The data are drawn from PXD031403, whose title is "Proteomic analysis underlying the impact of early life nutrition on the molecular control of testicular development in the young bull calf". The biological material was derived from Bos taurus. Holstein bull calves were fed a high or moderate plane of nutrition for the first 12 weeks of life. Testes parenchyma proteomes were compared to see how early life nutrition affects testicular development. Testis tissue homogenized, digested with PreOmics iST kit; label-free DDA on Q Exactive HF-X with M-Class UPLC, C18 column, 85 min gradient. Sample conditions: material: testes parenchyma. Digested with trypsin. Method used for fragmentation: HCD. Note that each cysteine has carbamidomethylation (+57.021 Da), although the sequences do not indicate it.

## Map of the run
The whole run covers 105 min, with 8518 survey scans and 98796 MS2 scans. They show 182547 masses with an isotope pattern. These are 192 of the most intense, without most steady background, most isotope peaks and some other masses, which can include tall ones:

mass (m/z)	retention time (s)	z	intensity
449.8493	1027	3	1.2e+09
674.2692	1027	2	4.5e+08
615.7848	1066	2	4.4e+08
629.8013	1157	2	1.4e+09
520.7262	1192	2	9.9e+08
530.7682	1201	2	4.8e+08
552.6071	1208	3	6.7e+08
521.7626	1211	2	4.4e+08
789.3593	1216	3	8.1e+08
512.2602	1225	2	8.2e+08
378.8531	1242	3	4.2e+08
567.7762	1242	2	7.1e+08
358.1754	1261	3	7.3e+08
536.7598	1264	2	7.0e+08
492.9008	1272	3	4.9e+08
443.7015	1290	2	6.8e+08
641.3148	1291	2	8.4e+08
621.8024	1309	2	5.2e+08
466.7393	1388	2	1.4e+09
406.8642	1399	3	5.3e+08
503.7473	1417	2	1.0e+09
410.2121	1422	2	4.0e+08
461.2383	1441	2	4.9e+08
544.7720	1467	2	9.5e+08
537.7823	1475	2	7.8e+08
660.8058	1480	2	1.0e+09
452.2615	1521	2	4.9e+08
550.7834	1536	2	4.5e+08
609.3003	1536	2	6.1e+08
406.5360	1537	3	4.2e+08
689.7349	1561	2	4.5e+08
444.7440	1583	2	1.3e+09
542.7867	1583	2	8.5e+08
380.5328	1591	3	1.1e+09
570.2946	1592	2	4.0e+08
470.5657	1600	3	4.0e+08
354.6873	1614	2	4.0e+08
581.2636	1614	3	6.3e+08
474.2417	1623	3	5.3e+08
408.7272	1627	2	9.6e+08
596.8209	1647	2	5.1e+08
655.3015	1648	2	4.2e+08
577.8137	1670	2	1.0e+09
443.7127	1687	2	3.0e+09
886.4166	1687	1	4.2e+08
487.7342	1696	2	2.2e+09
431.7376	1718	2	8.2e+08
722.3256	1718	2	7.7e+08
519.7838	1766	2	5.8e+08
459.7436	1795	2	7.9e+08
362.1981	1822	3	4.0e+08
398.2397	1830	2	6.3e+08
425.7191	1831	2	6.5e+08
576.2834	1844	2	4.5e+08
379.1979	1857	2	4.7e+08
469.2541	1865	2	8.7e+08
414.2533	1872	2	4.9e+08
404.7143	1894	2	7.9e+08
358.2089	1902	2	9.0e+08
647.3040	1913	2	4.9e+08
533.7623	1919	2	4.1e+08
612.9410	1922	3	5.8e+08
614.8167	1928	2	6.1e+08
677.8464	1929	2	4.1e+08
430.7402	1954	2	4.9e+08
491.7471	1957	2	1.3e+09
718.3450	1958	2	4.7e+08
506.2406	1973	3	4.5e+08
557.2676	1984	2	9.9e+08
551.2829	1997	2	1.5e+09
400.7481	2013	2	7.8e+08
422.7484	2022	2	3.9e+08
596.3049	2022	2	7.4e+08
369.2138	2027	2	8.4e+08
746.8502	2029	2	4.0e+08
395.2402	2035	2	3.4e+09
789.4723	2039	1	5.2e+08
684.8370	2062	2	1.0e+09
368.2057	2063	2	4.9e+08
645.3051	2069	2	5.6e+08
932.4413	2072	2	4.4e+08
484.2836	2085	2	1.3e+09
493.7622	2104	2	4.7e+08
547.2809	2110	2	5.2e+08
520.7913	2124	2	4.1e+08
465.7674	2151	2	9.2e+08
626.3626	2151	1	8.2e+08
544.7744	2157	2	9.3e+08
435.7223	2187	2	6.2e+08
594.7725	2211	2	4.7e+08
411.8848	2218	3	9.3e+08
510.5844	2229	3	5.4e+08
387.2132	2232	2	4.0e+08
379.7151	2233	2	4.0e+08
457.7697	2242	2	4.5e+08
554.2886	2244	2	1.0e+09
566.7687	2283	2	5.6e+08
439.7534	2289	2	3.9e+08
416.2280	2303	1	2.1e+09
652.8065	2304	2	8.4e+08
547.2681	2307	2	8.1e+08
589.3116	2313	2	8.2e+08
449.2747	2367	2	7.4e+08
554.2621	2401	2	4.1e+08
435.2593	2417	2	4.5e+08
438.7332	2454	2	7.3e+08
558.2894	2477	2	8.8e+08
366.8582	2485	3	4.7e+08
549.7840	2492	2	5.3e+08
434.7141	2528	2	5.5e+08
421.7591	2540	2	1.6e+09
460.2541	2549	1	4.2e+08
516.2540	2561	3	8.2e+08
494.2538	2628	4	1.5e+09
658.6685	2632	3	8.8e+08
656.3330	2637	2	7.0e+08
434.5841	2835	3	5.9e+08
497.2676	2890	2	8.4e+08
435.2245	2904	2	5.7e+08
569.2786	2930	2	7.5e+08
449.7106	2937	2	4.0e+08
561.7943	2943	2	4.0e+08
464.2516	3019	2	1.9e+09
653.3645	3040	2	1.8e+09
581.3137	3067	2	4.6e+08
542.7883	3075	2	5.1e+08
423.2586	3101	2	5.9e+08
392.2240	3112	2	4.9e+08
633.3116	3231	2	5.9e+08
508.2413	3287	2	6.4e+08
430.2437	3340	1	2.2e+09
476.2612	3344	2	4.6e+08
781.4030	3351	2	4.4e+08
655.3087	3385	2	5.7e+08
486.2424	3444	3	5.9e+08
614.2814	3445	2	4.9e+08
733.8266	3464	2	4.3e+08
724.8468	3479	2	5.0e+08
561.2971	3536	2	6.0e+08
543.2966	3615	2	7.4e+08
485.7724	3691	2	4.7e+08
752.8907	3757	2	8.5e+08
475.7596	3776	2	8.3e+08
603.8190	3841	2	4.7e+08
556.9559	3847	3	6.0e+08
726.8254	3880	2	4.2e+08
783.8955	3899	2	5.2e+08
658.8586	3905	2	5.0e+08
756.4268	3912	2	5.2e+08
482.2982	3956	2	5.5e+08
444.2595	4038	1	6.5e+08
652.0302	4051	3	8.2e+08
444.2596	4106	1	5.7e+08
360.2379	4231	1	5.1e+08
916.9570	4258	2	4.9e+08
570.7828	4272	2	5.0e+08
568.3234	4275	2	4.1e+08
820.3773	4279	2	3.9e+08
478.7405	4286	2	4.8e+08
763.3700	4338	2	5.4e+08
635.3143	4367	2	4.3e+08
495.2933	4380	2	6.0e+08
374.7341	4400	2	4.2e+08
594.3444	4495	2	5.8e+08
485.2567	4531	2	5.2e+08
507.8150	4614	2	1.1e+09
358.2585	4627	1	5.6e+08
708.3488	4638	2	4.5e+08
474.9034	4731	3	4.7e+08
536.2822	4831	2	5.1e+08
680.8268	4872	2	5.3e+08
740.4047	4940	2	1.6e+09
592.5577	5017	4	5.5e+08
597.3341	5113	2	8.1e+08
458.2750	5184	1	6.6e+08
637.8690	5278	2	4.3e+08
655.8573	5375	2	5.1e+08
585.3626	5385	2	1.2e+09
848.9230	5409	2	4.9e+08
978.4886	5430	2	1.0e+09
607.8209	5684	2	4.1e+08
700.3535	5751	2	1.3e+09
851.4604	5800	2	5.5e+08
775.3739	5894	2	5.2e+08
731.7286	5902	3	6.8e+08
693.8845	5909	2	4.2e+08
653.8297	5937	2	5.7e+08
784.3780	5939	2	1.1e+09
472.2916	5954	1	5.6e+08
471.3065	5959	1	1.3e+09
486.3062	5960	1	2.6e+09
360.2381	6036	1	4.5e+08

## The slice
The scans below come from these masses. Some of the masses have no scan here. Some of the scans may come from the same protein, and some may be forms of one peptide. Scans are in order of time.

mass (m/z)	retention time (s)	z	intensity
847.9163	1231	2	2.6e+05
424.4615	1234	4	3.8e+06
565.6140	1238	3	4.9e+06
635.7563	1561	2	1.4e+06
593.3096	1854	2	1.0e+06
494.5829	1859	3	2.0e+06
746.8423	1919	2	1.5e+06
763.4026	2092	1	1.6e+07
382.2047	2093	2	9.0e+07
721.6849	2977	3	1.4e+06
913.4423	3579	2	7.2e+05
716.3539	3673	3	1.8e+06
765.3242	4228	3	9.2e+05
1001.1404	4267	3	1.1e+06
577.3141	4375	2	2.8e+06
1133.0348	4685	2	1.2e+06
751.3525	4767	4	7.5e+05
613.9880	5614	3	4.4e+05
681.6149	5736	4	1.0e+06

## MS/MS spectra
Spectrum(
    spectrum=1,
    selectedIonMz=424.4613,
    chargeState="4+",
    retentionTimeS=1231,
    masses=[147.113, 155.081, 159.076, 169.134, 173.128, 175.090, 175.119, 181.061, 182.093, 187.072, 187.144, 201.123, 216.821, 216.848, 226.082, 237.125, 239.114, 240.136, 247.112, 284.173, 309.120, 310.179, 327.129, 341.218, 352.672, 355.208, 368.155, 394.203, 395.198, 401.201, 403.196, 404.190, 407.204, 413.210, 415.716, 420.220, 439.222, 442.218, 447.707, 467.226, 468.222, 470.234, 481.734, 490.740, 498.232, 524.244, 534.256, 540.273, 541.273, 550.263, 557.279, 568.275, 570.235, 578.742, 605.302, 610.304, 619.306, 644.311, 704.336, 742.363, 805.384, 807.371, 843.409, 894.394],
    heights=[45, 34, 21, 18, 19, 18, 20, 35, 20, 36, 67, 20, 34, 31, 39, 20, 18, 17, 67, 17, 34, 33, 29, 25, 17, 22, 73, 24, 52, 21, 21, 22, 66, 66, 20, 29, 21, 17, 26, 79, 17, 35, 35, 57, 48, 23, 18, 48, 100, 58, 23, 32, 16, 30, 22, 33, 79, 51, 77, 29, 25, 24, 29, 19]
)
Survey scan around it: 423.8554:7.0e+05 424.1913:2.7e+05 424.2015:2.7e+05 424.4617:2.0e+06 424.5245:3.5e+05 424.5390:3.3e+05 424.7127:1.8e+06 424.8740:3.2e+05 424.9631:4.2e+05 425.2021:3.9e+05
Best candidate: ENTLGTVHTHSAHYK (99%)
Protein: Amine oxidase [copper-containing] 3 (AOC3, Q9TTK6) (or a close relative)
Identified fragments:
  147.113 y1
  226.082 b2-18
  310.179 y2
  327.129 b3-18
  394.203 y10^3
  413.210 y11^3
  481.734 y8-18^2
  490.740 y8^2
  540.273 y9^2
  605.302 y5
  610.304 y11-18^2
  619.306 y11^2
  742.363 y6
  843.409 y7

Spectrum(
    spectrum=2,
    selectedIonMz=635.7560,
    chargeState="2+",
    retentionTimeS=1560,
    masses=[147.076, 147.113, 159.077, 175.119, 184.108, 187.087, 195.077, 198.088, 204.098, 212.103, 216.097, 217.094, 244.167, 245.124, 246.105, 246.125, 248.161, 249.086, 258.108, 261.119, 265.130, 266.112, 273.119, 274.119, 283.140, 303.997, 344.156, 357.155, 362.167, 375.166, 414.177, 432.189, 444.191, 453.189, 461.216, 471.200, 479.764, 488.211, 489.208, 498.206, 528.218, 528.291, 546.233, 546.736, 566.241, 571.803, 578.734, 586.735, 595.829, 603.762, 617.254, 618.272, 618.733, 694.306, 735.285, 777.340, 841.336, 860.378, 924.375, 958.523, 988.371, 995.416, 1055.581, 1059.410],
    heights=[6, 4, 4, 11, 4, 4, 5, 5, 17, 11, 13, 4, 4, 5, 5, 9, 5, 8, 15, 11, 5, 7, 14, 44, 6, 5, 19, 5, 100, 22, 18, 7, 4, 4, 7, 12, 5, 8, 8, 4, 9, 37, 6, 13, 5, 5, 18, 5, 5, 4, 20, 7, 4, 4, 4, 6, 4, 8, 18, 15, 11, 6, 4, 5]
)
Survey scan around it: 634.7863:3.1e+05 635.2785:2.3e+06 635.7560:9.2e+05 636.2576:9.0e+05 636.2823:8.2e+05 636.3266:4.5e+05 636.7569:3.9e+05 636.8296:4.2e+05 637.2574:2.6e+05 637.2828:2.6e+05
Best candidate: NPAM[+15.9949]M[+15.9949]QEMMR (80%)
Protein: Retina ubiquilin (UBQLN1, Q95M59), if the peptide is right
Identified fragments:
  175.119 y1
  184.108 a2
  195.077 b2-17
  212.103 b2
  265.130 b3-18
  266.112 b3-17
  283.140 b3
  546.736 y9-64^2
  566.241 y4
  578.734 y9^2
  694.306 y5
  777.340 y6-64
  841.336 y6
  924.375 y7-64
  988.371 y7
  995.416 y8-64
  1059.410 y8

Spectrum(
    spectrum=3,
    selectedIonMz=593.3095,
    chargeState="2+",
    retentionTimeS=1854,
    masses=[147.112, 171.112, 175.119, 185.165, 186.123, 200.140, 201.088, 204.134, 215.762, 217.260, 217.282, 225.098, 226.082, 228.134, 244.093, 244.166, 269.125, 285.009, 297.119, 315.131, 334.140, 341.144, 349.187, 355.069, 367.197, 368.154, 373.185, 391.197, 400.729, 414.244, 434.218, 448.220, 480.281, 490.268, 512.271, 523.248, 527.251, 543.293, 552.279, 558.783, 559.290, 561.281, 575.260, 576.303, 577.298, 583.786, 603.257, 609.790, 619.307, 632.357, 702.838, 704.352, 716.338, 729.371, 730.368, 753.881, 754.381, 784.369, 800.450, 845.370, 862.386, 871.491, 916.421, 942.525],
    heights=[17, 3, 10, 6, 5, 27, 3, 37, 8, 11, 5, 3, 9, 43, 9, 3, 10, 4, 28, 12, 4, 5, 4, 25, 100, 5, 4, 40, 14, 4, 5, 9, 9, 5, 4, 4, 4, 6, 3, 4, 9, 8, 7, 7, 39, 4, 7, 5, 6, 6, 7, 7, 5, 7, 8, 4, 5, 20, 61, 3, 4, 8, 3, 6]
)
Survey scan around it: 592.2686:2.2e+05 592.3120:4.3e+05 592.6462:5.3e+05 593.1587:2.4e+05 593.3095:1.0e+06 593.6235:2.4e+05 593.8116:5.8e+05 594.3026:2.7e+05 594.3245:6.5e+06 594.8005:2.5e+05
Best candidate: ENAAPATLEAAK (90%)
Protein: Rab11 family-interacting protein 1 (RAB11FIP1, E1BKQ2)
Identified fragments:
  147.112 y1
  200.140 y2-18
  226.082 b2-18
  244.093 b2
  297.119 b3-18
  315.131 b3
  368.154 b4-18
  400.729 y8^2
  512.271 int(PATLE)
  632.357 y6
  800.450 y8
  871.491 y9
  942.525 y10
Another precursor seems to contribute: THYSNIEANESEEVR, charge 3, m/z 593.27; its peaks: y1 175.119, y5 619.307, b6 716.338, y7 862.386, b8 916.421

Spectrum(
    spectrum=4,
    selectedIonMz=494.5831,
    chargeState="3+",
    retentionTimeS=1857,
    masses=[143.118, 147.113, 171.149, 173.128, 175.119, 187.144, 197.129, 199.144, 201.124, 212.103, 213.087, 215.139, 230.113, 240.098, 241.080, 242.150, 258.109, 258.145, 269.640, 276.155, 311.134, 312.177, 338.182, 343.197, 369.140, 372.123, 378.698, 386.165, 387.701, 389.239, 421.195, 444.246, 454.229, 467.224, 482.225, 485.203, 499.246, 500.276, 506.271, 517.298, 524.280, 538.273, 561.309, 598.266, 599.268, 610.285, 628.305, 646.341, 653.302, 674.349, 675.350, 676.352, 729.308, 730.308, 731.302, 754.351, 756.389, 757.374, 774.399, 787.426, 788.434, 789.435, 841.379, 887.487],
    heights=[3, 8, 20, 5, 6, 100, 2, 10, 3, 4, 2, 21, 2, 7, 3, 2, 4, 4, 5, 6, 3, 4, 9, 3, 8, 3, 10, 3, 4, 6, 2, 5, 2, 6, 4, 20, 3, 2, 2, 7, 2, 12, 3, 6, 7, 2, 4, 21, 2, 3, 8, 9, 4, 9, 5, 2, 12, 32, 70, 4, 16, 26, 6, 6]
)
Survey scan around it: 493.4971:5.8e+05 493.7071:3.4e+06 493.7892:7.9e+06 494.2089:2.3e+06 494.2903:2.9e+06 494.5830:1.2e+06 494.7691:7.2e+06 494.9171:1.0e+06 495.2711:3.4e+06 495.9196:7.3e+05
Best candidate: QQALTVSTDPEHR (90%)
Protein: Coatomer subunit beta' (COPB2, P35605)
Identified fragments:
  175.119 y1
  240.098 b2-17
  269.640 y4^2
  311.134 b3-17
  312.177 y2
  421.195 y7^2
  524.280 b5-18
  538.273 y4
  653.302 y5
  754.351 y6
  841.379 y7

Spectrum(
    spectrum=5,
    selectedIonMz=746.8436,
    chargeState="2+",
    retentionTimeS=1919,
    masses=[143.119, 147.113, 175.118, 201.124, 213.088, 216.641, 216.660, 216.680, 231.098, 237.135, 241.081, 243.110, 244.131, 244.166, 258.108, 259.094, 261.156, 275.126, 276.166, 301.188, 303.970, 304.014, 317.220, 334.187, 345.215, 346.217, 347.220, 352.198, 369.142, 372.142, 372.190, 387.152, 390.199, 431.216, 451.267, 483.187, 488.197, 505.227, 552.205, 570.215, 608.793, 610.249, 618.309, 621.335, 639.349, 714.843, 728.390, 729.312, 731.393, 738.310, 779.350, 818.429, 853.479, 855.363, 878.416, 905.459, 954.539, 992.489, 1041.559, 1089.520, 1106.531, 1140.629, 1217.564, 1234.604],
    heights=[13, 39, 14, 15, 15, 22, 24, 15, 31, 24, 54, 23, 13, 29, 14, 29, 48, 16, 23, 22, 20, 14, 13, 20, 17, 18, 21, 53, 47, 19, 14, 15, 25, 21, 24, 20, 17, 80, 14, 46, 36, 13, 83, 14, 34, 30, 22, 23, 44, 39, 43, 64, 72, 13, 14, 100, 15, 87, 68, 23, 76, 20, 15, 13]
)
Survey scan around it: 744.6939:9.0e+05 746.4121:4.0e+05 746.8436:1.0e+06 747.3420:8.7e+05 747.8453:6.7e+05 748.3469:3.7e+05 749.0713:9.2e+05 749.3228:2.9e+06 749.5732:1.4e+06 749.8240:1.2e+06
Best candidate: EEQNSSSLLDENK (99%)
Protein: AT-rich interactive domain-containing protein 4B (ARID4B, A0A3Q1MC43)
Identified fragments:
  147.113 y1
  201.124 int(SL)
  231.098 a2
  241.081 b2-18
  243.110 int(QN)
  244.131 y2-17
  258.108 int(EQ)
  259.094 b2
  261.156 y2
  369.142 b3-18
  372.190 y3-18
  387.152 b3
  390.199 y3
  483.187 b4-18
  488.197 y4-17
  505.227 y4
  570.215 b5-18
  608.793 y11-18^2
  618.309 y5
  731.393 y6
  818.429 y7
  905.459 y8
  992.489 y9
  1089.520 y10-17
  1106.531 y10
  1217.564 y11-17
  1234.604 y11

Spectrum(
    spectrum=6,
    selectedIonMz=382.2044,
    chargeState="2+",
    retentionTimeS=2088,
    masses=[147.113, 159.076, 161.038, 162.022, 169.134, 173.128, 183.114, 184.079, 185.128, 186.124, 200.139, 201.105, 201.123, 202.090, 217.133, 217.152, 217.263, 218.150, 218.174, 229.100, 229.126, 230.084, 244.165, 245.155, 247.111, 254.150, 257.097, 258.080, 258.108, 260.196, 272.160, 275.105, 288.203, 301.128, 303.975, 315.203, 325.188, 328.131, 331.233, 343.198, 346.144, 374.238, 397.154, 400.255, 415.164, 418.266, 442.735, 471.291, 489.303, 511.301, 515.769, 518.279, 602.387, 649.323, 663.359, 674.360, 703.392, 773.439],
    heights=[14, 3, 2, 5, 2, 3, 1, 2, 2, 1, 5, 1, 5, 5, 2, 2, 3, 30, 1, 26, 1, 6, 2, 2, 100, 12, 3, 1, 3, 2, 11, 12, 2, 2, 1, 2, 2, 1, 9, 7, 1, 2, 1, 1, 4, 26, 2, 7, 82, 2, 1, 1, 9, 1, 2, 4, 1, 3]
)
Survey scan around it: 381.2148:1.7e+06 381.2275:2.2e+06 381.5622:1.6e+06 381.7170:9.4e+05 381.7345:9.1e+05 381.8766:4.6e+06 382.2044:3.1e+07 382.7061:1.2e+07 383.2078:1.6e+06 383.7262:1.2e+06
Best candidate: [-17.0265]-QYASALK (99%)
Protein: Intraflagellar transport protein 70A (IFT70A, A2VE45)
Identified fragments:
  147.113 y1
  159.076 int(AS)
  185.128 int(AL)
  201.123 y4-17^2
  245.155 y5^2
  247.111 a2
  254.150 int(SAL-18)
  258.080 b2-17
  260.196 y2
  272.160 int(SAL)
  275.105 b2
  328.131 b3-18
  331.233 y3
  343.198 int(ASAL)
  346.144 b3
  400.255 y4-18
  415.164 b4-18
  418.266 y4
  471.291 y5-18
  489.303 y5

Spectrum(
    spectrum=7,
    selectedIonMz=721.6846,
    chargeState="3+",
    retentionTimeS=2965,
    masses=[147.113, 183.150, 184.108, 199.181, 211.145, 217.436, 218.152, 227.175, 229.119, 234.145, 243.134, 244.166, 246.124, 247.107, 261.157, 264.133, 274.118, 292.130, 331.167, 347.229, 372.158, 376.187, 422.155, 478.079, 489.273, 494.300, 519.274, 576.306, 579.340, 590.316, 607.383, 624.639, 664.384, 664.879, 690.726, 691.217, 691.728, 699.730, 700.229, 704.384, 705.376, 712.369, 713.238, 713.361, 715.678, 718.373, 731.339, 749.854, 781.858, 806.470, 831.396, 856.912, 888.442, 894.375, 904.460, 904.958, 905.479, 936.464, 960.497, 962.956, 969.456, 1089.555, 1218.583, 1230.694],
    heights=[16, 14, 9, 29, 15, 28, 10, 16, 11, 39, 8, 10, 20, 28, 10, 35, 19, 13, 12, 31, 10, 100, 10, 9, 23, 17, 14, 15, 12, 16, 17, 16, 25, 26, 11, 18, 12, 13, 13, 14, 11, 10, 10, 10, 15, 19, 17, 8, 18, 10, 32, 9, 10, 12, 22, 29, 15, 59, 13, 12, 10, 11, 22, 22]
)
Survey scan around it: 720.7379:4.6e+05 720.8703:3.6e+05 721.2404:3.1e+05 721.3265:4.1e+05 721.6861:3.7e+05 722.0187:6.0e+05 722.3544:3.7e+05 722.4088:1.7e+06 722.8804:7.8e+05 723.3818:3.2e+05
Best candidate: QYPLVTPNEERNVM[+15.9949]EEAK (90%)
Protein: Coatomer subunit beta' (COPB2, P35605)
Identified fragments:
  147.113 y1
  218.152 y2
  264.133 a2
  274.118 b2-18
  292.130 b2
  372.158 b3-17
  715.678 precursor-18^3
  731.339 y12^2
  781.858 y13^2
  831.396 y14^2
  904.460 y16-64^2
  904.958 y16-64^2 iso1
  936.464 y16^2

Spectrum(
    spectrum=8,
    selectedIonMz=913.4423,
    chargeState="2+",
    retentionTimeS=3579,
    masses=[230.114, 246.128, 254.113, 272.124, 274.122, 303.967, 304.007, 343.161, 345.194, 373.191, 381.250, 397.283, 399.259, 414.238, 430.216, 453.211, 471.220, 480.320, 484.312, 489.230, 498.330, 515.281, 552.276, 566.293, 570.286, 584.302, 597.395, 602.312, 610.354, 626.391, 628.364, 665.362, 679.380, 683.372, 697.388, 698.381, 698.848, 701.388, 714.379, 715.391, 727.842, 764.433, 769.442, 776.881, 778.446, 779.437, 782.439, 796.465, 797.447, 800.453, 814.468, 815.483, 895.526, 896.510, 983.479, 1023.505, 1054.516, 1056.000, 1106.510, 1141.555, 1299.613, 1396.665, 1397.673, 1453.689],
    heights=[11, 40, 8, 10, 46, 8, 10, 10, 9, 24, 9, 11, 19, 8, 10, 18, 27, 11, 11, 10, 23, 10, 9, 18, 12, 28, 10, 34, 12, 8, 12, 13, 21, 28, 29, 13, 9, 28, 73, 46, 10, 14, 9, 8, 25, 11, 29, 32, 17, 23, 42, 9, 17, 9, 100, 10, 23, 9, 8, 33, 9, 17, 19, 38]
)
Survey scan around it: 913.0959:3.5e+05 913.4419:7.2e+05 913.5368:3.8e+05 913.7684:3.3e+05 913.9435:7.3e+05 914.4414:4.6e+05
Best candidate: CLVGPSASAPGDPEELAR (90%)
Protein: Uncharacterized protein C1orf198 homolog (Q58CU6)
Identified fragments:
  230.114 int(ASA)
  246.128 a2
  274.122 b2
  343.161 int(PSAS)
  345.194 a3
  373.191 b3
  430.216 b4
  698.848 y14^2
  714.379 y6
  776.881 y16^2
  983.479 y9
  1054.516 y10
  1141.555 y11
  1299.613 y13
  1396.665 y14
  1397.673 y14 iso1
  1453.689 y15

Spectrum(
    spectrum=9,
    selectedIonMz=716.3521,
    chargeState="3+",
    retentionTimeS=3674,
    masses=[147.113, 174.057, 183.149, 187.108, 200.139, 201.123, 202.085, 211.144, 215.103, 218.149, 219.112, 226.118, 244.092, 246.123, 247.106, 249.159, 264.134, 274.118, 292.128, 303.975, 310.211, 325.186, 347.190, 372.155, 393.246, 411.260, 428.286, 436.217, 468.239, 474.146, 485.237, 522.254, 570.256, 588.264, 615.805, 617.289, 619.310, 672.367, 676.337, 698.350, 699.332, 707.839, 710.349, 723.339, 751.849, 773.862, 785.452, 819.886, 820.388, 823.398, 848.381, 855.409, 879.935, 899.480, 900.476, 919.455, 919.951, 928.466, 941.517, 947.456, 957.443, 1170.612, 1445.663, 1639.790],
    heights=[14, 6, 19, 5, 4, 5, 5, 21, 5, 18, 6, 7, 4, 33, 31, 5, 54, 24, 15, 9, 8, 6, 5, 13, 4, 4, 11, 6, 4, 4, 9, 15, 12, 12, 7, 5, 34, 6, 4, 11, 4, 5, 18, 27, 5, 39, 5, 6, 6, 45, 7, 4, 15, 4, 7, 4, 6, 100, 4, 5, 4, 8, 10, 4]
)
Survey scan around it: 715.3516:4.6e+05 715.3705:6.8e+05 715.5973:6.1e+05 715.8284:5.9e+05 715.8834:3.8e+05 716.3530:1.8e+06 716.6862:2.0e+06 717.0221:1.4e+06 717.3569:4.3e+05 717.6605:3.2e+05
Against scan 7, this peptide measures about 16.00 Da lighter. Shared peaks include scan 7's b2, y1 and y2. Moved by the same mass, divided by the ion's charge: that scan's y12^2 to 723.339, y13^2 to 773.862, y14^2 to 823.398, y16^2 to 928.466.
Best candidate: QYPLVTPNEERNVMEEAK (99%)
Protein: Coatomer subunit beta' (COPB2, P35605)
Identified fragments:
  147.113 y1
  183.149 int(PL-28)
  200.139 y2-18
  201.123 y2-17
  211.144 int(PL)
  218.149 y2
  244.092 int(NE)
  264.134 a2
  274.118 b2-18
  292.128 b2
  310.211 int(PLV)
  347.190 y3
  372.155 b3-17
  411.260 int(PLVT)
  485.237 b4-17
  619.310 y16^3
  710.349 precursor-18^3
  723.339 y12^2
  773.862 y13^2
  820.388 y7
  823.398 y14^2
  879.935 y15^2
  919.455 y16-18^2
  919.951 y16-17^2
  928.466 y16^2
  1445.663 y12

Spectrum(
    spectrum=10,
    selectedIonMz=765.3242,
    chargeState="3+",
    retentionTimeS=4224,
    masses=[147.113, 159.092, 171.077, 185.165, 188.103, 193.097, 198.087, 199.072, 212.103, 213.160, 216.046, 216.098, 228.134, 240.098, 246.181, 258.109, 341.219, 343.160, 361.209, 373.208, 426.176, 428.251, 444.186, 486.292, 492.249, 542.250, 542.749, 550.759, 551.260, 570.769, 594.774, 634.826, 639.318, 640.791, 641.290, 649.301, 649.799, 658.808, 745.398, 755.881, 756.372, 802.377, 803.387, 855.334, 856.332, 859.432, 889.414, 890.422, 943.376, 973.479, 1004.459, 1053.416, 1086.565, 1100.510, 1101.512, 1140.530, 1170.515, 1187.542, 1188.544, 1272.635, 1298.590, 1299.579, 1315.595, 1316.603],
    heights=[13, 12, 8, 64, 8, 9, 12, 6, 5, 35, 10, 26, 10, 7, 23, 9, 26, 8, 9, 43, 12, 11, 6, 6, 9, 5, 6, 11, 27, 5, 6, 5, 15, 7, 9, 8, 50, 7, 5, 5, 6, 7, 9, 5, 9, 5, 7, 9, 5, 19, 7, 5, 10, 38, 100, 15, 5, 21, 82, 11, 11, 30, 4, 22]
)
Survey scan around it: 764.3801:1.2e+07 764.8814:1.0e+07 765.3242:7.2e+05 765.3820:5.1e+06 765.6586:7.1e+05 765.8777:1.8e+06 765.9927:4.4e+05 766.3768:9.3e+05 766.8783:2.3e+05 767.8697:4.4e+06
Best candidate: GYTADDDTWEPEIHLEDCK (60%)
Protein: M-phase phosphoprotein 8 (MPHOSPH8, A0AAA9SNL2), if the peptide is right
Identified fragments:
  147.113 y1
  159.092 Imm-W
  193.097 a2
  570.769 y9^2
  1140.530 y9

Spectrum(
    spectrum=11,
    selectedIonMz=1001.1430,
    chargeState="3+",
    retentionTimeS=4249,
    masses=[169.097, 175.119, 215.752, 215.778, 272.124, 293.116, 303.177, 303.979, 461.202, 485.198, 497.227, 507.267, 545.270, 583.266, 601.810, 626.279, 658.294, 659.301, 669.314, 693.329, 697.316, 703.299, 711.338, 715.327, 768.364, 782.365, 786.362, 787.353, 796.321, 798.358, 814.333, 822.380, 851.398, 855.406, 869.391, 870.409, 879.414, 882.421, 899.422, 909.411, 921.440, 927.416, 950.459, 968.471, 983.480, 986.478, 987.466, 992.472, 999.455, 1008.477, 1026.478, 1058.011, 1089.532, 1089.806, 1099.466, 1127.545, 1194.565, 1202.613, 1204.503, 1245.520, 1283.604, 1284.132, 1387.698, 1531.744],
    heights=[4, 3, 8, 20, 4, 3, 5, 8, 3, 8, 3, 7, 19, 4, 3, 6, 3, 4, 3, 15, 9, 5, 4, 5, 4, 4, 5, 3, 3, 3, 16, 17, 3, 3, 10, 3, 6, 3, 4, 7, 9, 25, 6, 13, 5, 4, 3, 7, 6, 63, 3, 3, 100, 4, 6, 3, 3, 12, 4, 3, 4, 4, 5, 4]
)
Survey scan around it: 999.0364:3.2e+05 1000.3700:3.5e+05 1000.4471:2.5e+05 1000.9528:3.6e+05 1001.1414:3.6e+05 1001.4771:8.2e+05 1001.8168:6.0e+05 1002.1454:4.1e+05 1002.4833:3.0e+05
Best candidate: AEAEGASVATVPGSGADGSGQLPAVEGEGFGAR (99%)
Protein: M-phase phosphoprotein 8 (MPHOSPH8, A0AAA9SNL2)
Identified fragments:
  169.097 int(PA)
  175.119 y1
  272.124 b3
  303.177 y3
  485.198 int(PGSGAD)
  507.267 y5
  545.270 y11^2
  601.810 y12^2
  693.329 y7
  697.316 b8-18
  715.327 b8
  786.362 b9
  822.380 y8
  869.391 b10-18
  879.414 y19-17^2
  921.440 y9
  968.471 b11-18
  986.478 b11
  992.472 y10
  999.455 y22-18^2
  1008.477 y22^2
  1058.011 y23^2
  1089.532 y11
  1202.613 y12
  1387.698 y14
  1531.744 y16

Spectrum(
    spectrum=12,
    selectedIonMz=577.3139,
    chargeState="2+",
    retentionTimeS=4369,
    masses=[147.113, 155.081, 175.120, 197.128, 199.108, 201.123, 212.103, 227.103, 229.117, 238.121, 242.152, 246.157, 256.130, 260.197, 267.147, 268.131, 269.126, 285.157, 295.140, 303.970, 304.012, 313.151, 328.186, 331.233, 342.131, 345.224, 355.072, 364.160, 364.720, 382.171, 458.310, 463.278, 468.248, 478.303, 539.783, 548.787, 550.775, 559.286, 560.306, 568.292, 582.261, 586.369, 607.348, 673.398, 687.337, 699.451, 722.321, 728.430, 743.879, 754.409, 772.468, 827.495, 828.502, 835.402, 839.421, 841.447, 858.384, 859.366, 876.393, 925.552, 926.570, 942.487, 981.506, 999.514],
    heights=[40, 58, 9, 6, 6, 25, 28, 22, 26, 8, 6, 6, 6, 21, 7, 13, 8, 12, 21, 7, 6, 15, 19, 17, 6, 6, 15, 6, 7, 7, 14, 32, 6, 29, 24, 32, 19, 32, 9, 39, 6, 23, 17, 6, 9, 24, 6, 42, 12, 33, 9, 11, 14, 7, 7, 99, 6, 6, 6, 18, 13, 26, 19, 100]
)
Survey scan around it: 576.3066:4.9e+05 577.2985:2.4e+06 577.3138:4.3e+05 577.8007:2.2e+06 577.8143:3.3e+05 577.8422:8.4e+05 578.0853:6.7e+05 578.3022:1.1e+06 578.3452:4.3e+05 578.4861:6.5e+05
Best candidate: [+42.0106]-ADPELQLVAR (90%)
Protein: Adenine phosphoribosyltransferase (APRT, Q56JW4)
Identified fragments:
  175.120 y1
  246.157 y2
  345.224 y3
  458.310 y4
  463.278 y8^2
  586.369 y5
  699.451 y6
  828.502 y7
  925.552 y8
Another precursor seems to contribute: GPGTSFEFALK, charge 2, m/z 577.30; its peaks: y1 147.113, b2 155.081, b3 212.103, y2 260.197, b4 313.151, y3 331.233, y4 478.303, y5 607.348, y7 841.447, y9 999.514

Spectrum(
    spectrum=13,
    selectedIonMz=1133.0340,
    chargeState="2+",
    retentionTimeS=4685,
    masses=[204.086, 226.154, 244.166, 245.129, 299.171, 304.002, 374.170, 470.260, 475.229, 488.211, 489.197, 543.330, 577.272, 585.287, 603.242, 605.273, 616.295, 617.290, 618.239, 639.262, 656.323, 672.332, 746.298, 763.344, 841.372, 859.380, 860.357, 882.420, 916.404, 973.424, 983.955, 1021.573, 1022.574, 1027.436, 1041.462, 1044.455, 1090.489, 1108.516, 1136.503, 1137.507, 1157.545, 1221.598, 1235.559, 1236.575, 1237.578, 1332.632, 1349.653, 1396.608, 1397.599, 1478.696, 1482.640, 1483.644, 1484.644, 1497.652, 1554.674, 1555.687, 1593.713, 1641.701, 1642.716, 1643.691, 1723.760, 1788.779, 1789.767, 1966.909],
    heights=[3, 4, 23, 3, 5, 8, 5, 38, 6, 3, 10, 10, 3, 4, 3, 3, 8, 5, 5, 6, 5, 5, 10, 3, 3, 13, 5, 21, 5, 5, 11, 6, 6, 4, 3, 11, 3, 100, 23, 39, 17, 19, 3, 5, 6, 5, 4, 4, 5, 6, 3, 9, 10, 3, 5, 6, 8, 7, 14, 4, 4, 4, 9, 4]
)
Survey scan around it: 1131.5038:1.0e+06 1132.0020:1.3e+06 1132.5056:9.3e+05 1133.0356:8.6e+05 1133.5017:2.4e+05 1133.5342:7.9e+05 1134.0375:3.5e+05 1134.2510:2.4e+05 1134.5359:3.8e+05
Best candidate: ALNPFEDEQLPEPEADPEPK (99%)
Protein: Rab11 family-interacting protein 1 (RAB11FIP1, E1BKQ2)
Identified fragments:
  226.154 y2-18
  244.166 y2
  245.129 int(PF)
  299.171 b3
  374.170 int(PFE)
  470.260 y4
  488.211 int(NPFE)
  489.197 int(PFED)
  585.287 y5
  618.239 int(PFEDE)
  639.262 int(PEPEAD)
  656.323 y6
  672.332 b6
  746.298 int(PFEDEQ)
  882.420 y8
  916.404 b8
  983.955 y17^2
  1027.436 b9-17
  1044.455 b9
  1108.516 y10
  1157.545 b10
  1221.598 y11
  1237.578 b11-17
  1332.632 y12-17
  1349.653 y12
  1478.696 y13
  1593.713 y14

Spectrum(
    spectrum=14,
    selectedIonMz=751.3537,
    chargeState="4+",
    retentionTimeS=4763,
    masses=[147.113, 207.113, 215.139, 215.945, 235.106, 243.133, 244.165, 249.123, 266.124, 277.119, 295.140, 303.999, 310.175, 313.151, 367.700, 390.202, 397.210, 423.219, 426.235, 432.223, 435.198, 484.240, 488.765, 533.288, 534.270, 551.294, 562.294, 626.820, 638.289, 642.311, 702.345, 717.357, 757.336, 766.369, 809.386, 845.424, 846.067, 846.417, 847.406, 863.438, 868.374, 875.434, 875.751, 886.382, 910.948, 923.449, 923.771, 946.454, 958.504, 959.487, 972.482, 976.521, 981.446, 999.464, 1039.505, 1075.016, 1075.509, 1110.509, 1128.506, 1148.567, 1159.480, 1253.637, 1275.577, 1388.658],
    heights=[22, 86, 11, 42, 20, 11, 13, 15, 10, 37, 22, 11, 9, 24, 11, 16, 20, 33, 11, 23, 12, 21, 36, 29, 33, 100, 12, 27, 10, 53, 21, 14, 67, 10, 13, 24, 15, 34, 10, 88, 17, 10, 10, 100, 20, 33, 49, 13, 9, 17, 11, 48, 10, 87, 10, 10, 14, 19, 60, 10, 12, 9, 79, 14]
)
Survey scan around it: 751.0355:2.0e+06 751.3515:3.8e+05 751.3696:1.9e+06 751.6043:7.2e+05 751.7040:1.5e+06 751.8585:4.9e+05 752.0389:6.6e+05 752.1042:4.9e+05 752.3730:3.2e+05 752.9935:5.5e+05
Best candidate: SFGSAQEFAWAHDSSEYAIRESNSVVK (90%)
Protein: Coatomer subunit beta' (COPB2, P35605)
Identified fragments:
  147.113 y1
  207.113 a2
  235.106 b2
  875.434 y23^3
  910.948 y16^2
  923.449 y25^3
  946.454 y17^2
  1039.505 y18^2
  1075.016 y19^2
  1075.509 y19^2 iso1
  1148.567 y20^2
Another precursor seems to contribute: QHSVVPSQIFELEDGTSSYK, charge 3, m/z 751.04; its peaks: b2 266.124, y2 310.175, y3 397.210, y4 484.240, b5 551.294, y6 642.311, y7 757.336, b8 863.438, y8 886.382, b9 976.521, y9 999.464, y10 1128.506, y11 1275.577, y12 1388.658

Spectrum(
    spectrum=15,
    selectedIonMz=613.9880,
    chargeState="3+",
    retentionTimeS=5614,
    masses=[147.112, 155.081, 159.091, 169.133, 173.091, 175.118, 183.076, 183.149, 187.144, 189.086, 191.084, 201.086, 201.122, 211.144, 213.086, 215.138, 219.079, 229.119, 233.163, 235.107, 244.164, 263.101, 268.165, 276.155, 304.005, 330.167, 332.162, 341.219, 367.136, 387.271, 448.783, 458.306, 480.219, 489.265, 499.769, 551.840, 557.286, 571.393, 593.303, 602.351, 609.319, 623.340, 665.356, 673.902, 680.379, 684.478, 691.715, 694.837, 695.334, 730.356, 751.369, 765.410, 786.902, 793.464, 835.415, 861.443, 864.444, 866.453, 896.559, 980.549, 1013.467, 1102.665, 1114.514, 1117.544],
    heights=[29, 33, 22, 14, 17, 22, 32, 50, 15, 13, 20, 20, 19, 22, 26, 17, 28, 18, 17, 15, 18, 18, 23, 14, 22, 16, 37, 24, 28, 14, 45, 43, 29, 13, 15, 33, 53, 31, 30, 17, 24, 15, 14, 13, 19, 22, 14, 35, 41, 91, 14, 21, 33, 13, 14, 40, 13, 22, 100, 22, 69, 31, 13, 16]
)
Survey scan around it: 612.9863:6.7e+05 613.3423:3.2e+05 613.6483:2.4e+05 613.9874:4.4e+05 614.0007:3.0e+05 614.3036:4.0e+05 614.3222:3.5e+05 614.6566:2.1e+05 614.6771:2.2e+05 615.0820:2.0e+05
Best candidate: LGPLAGDVEDHLSFLEK (99%)
Protein: Apolipoprotein A-IV (APOA4, Q32PJ2)
Identified fragments:
  147.112 y1
  268.165 b3
  276.155 y2
  557.286 y15^3
  623.340 y5
  694.837 y12^2
  695.334 y12^2 iso1
  730.356 y13^2
  786.902 y14^2
  835.415 y15^2
  1117.544 y9
Another precursor seems to contribute: LPVHVEDALTYLDQVK, charge 3, m/z 614.00; its peaks: b2 211.144, y4 489.265, y5 602.351, y6 765.410, b8 861.443

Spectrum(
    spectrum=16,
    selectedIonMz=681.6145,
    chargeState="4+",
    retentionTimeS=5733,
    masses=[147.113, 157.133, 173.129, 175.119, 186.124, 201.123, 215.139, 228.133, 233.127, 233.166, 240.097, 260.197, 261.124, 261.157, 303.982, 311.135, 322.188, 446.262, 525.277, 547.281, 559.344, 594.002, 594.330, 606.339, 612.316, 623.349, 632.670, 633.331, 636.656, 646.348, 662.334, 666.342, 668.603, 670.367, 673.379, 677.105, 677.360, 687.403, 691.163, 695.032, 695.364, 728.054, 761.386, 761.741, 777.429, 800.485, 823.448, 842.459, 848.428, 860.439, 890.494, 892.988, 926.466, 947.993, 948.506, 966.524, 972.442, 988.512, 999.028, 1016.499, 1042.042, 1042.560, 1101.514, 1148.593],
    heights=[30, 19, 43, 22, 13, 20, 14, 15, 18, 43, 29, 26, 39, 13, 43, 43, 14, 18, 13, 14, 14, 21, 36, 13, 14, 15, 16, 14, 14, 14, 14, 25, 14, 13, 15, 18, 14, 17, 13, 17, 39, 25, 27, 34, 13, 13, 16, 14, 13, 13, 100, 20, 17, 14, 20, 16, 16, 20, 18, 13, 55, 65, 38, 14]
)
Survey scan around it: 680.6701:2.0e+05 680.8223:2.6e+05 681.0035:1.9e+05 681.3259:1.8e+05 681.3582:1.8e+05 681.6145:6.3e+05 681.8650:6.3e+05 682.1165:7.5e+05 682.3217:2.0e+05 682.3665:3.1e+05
Best candidate: QQALTVSTDPEHRFELALQLGELK (99%)
Protein: Coatomer subunit beta' (COPB2, P35605)
Identified fragments:
  147.113 y1
  240.097 b2-17
  260.197 y2
  311.135 b3-17
  446.262 y4
  559.344 y5
  594.002 y15^3
  623.349 b6-18
  677.105 precursor-18^4
  677.360 precursor-17^4
  687.403 y6
  695.032 y18^3
  695.364 y18^3 iso1
  728.054 y19^3
  761.741 y20^3
  800.485 y7
  890.494 y15^2
  926.466 b9-18
  947.993 y16^2
  1042.042 y18^2

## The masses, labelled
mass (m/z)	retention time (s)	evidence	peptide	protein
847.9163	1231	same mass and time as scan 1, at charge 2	ENTLGTVHTHSAHYK	AOC3 (or a close relative)
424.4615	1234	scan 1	ENTLGTVHTHSAHYK	AOC3 (or a close relative)
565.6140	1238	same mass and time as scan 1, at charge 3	ENTLGTVHTHSAHYK	AOC3 (or a close relative)
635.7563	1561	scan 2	NPAM[+15.9949]M[+15.9949]QEMMR (uncertain)	UBQLN1, if the peptide is right
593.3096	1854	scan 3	ENAAPATLEAAK	RAB11FIP1
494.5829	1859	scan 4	QQALTVSTDPEHR	COPB2
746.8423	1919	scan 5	EEQNSSSLLDENK	ARID4B
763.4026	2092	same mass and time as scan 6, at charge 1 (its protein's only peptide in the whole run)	[-17.0265]-QYASALK	IFT70A (rests on one peptide)
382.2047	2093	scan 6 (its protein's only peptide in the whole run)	[-17.0265]-QYASALK	IFT70A (rests on one peptide)
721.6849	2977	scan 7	QYPLVTPNEERNVM[+15.9949]EEAK	COPB2
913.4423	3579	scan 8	CLVGPSASAPGDPEELAR	Uncharacterized protein C1orf198 homolog (Q58CU6)
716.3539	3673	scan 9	QYPLVTPNEERNVMEEAK	COPB2
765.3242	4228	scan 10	GYTADDDTWEPEIHLEDCK (uncertain)	MPHOSPH8, if the peptide is right
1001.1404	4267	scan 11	AEAEGASVATVPGSGADGSGQLPAVEGEGFGAR	MPHOSPH8
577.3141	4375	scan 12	[+42.0106]-ADPELQLVAR	APRT
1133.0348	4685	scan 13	ALNPFEDEQLPEPEADPEPK	RAB11FIP1
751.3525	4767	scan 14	SFGSAQEFAWAHDSSEYAIRESNSVVK	COPB2
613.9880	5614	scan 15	LGPLAGDVEDHLSFLEK	APOA4
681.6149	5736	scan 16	QQALTVSTDPEHRFELALQLGELK	COPB2

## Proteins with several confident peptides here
- Scans 3 and 13: 2 peptides of Rab11 family-interacting protein 1 (RAB11FIP1, E1BKQ2). These scans cover residues 404-415 and 496-515 of its 1220 residues.
- Scans 4, 7, 9, 14 and 16: 4 peptides of Coatomer subunit beta' (COPB2, P35605). These scans cover residues 387-413, 632-655 and 823-840 of its 906 residues.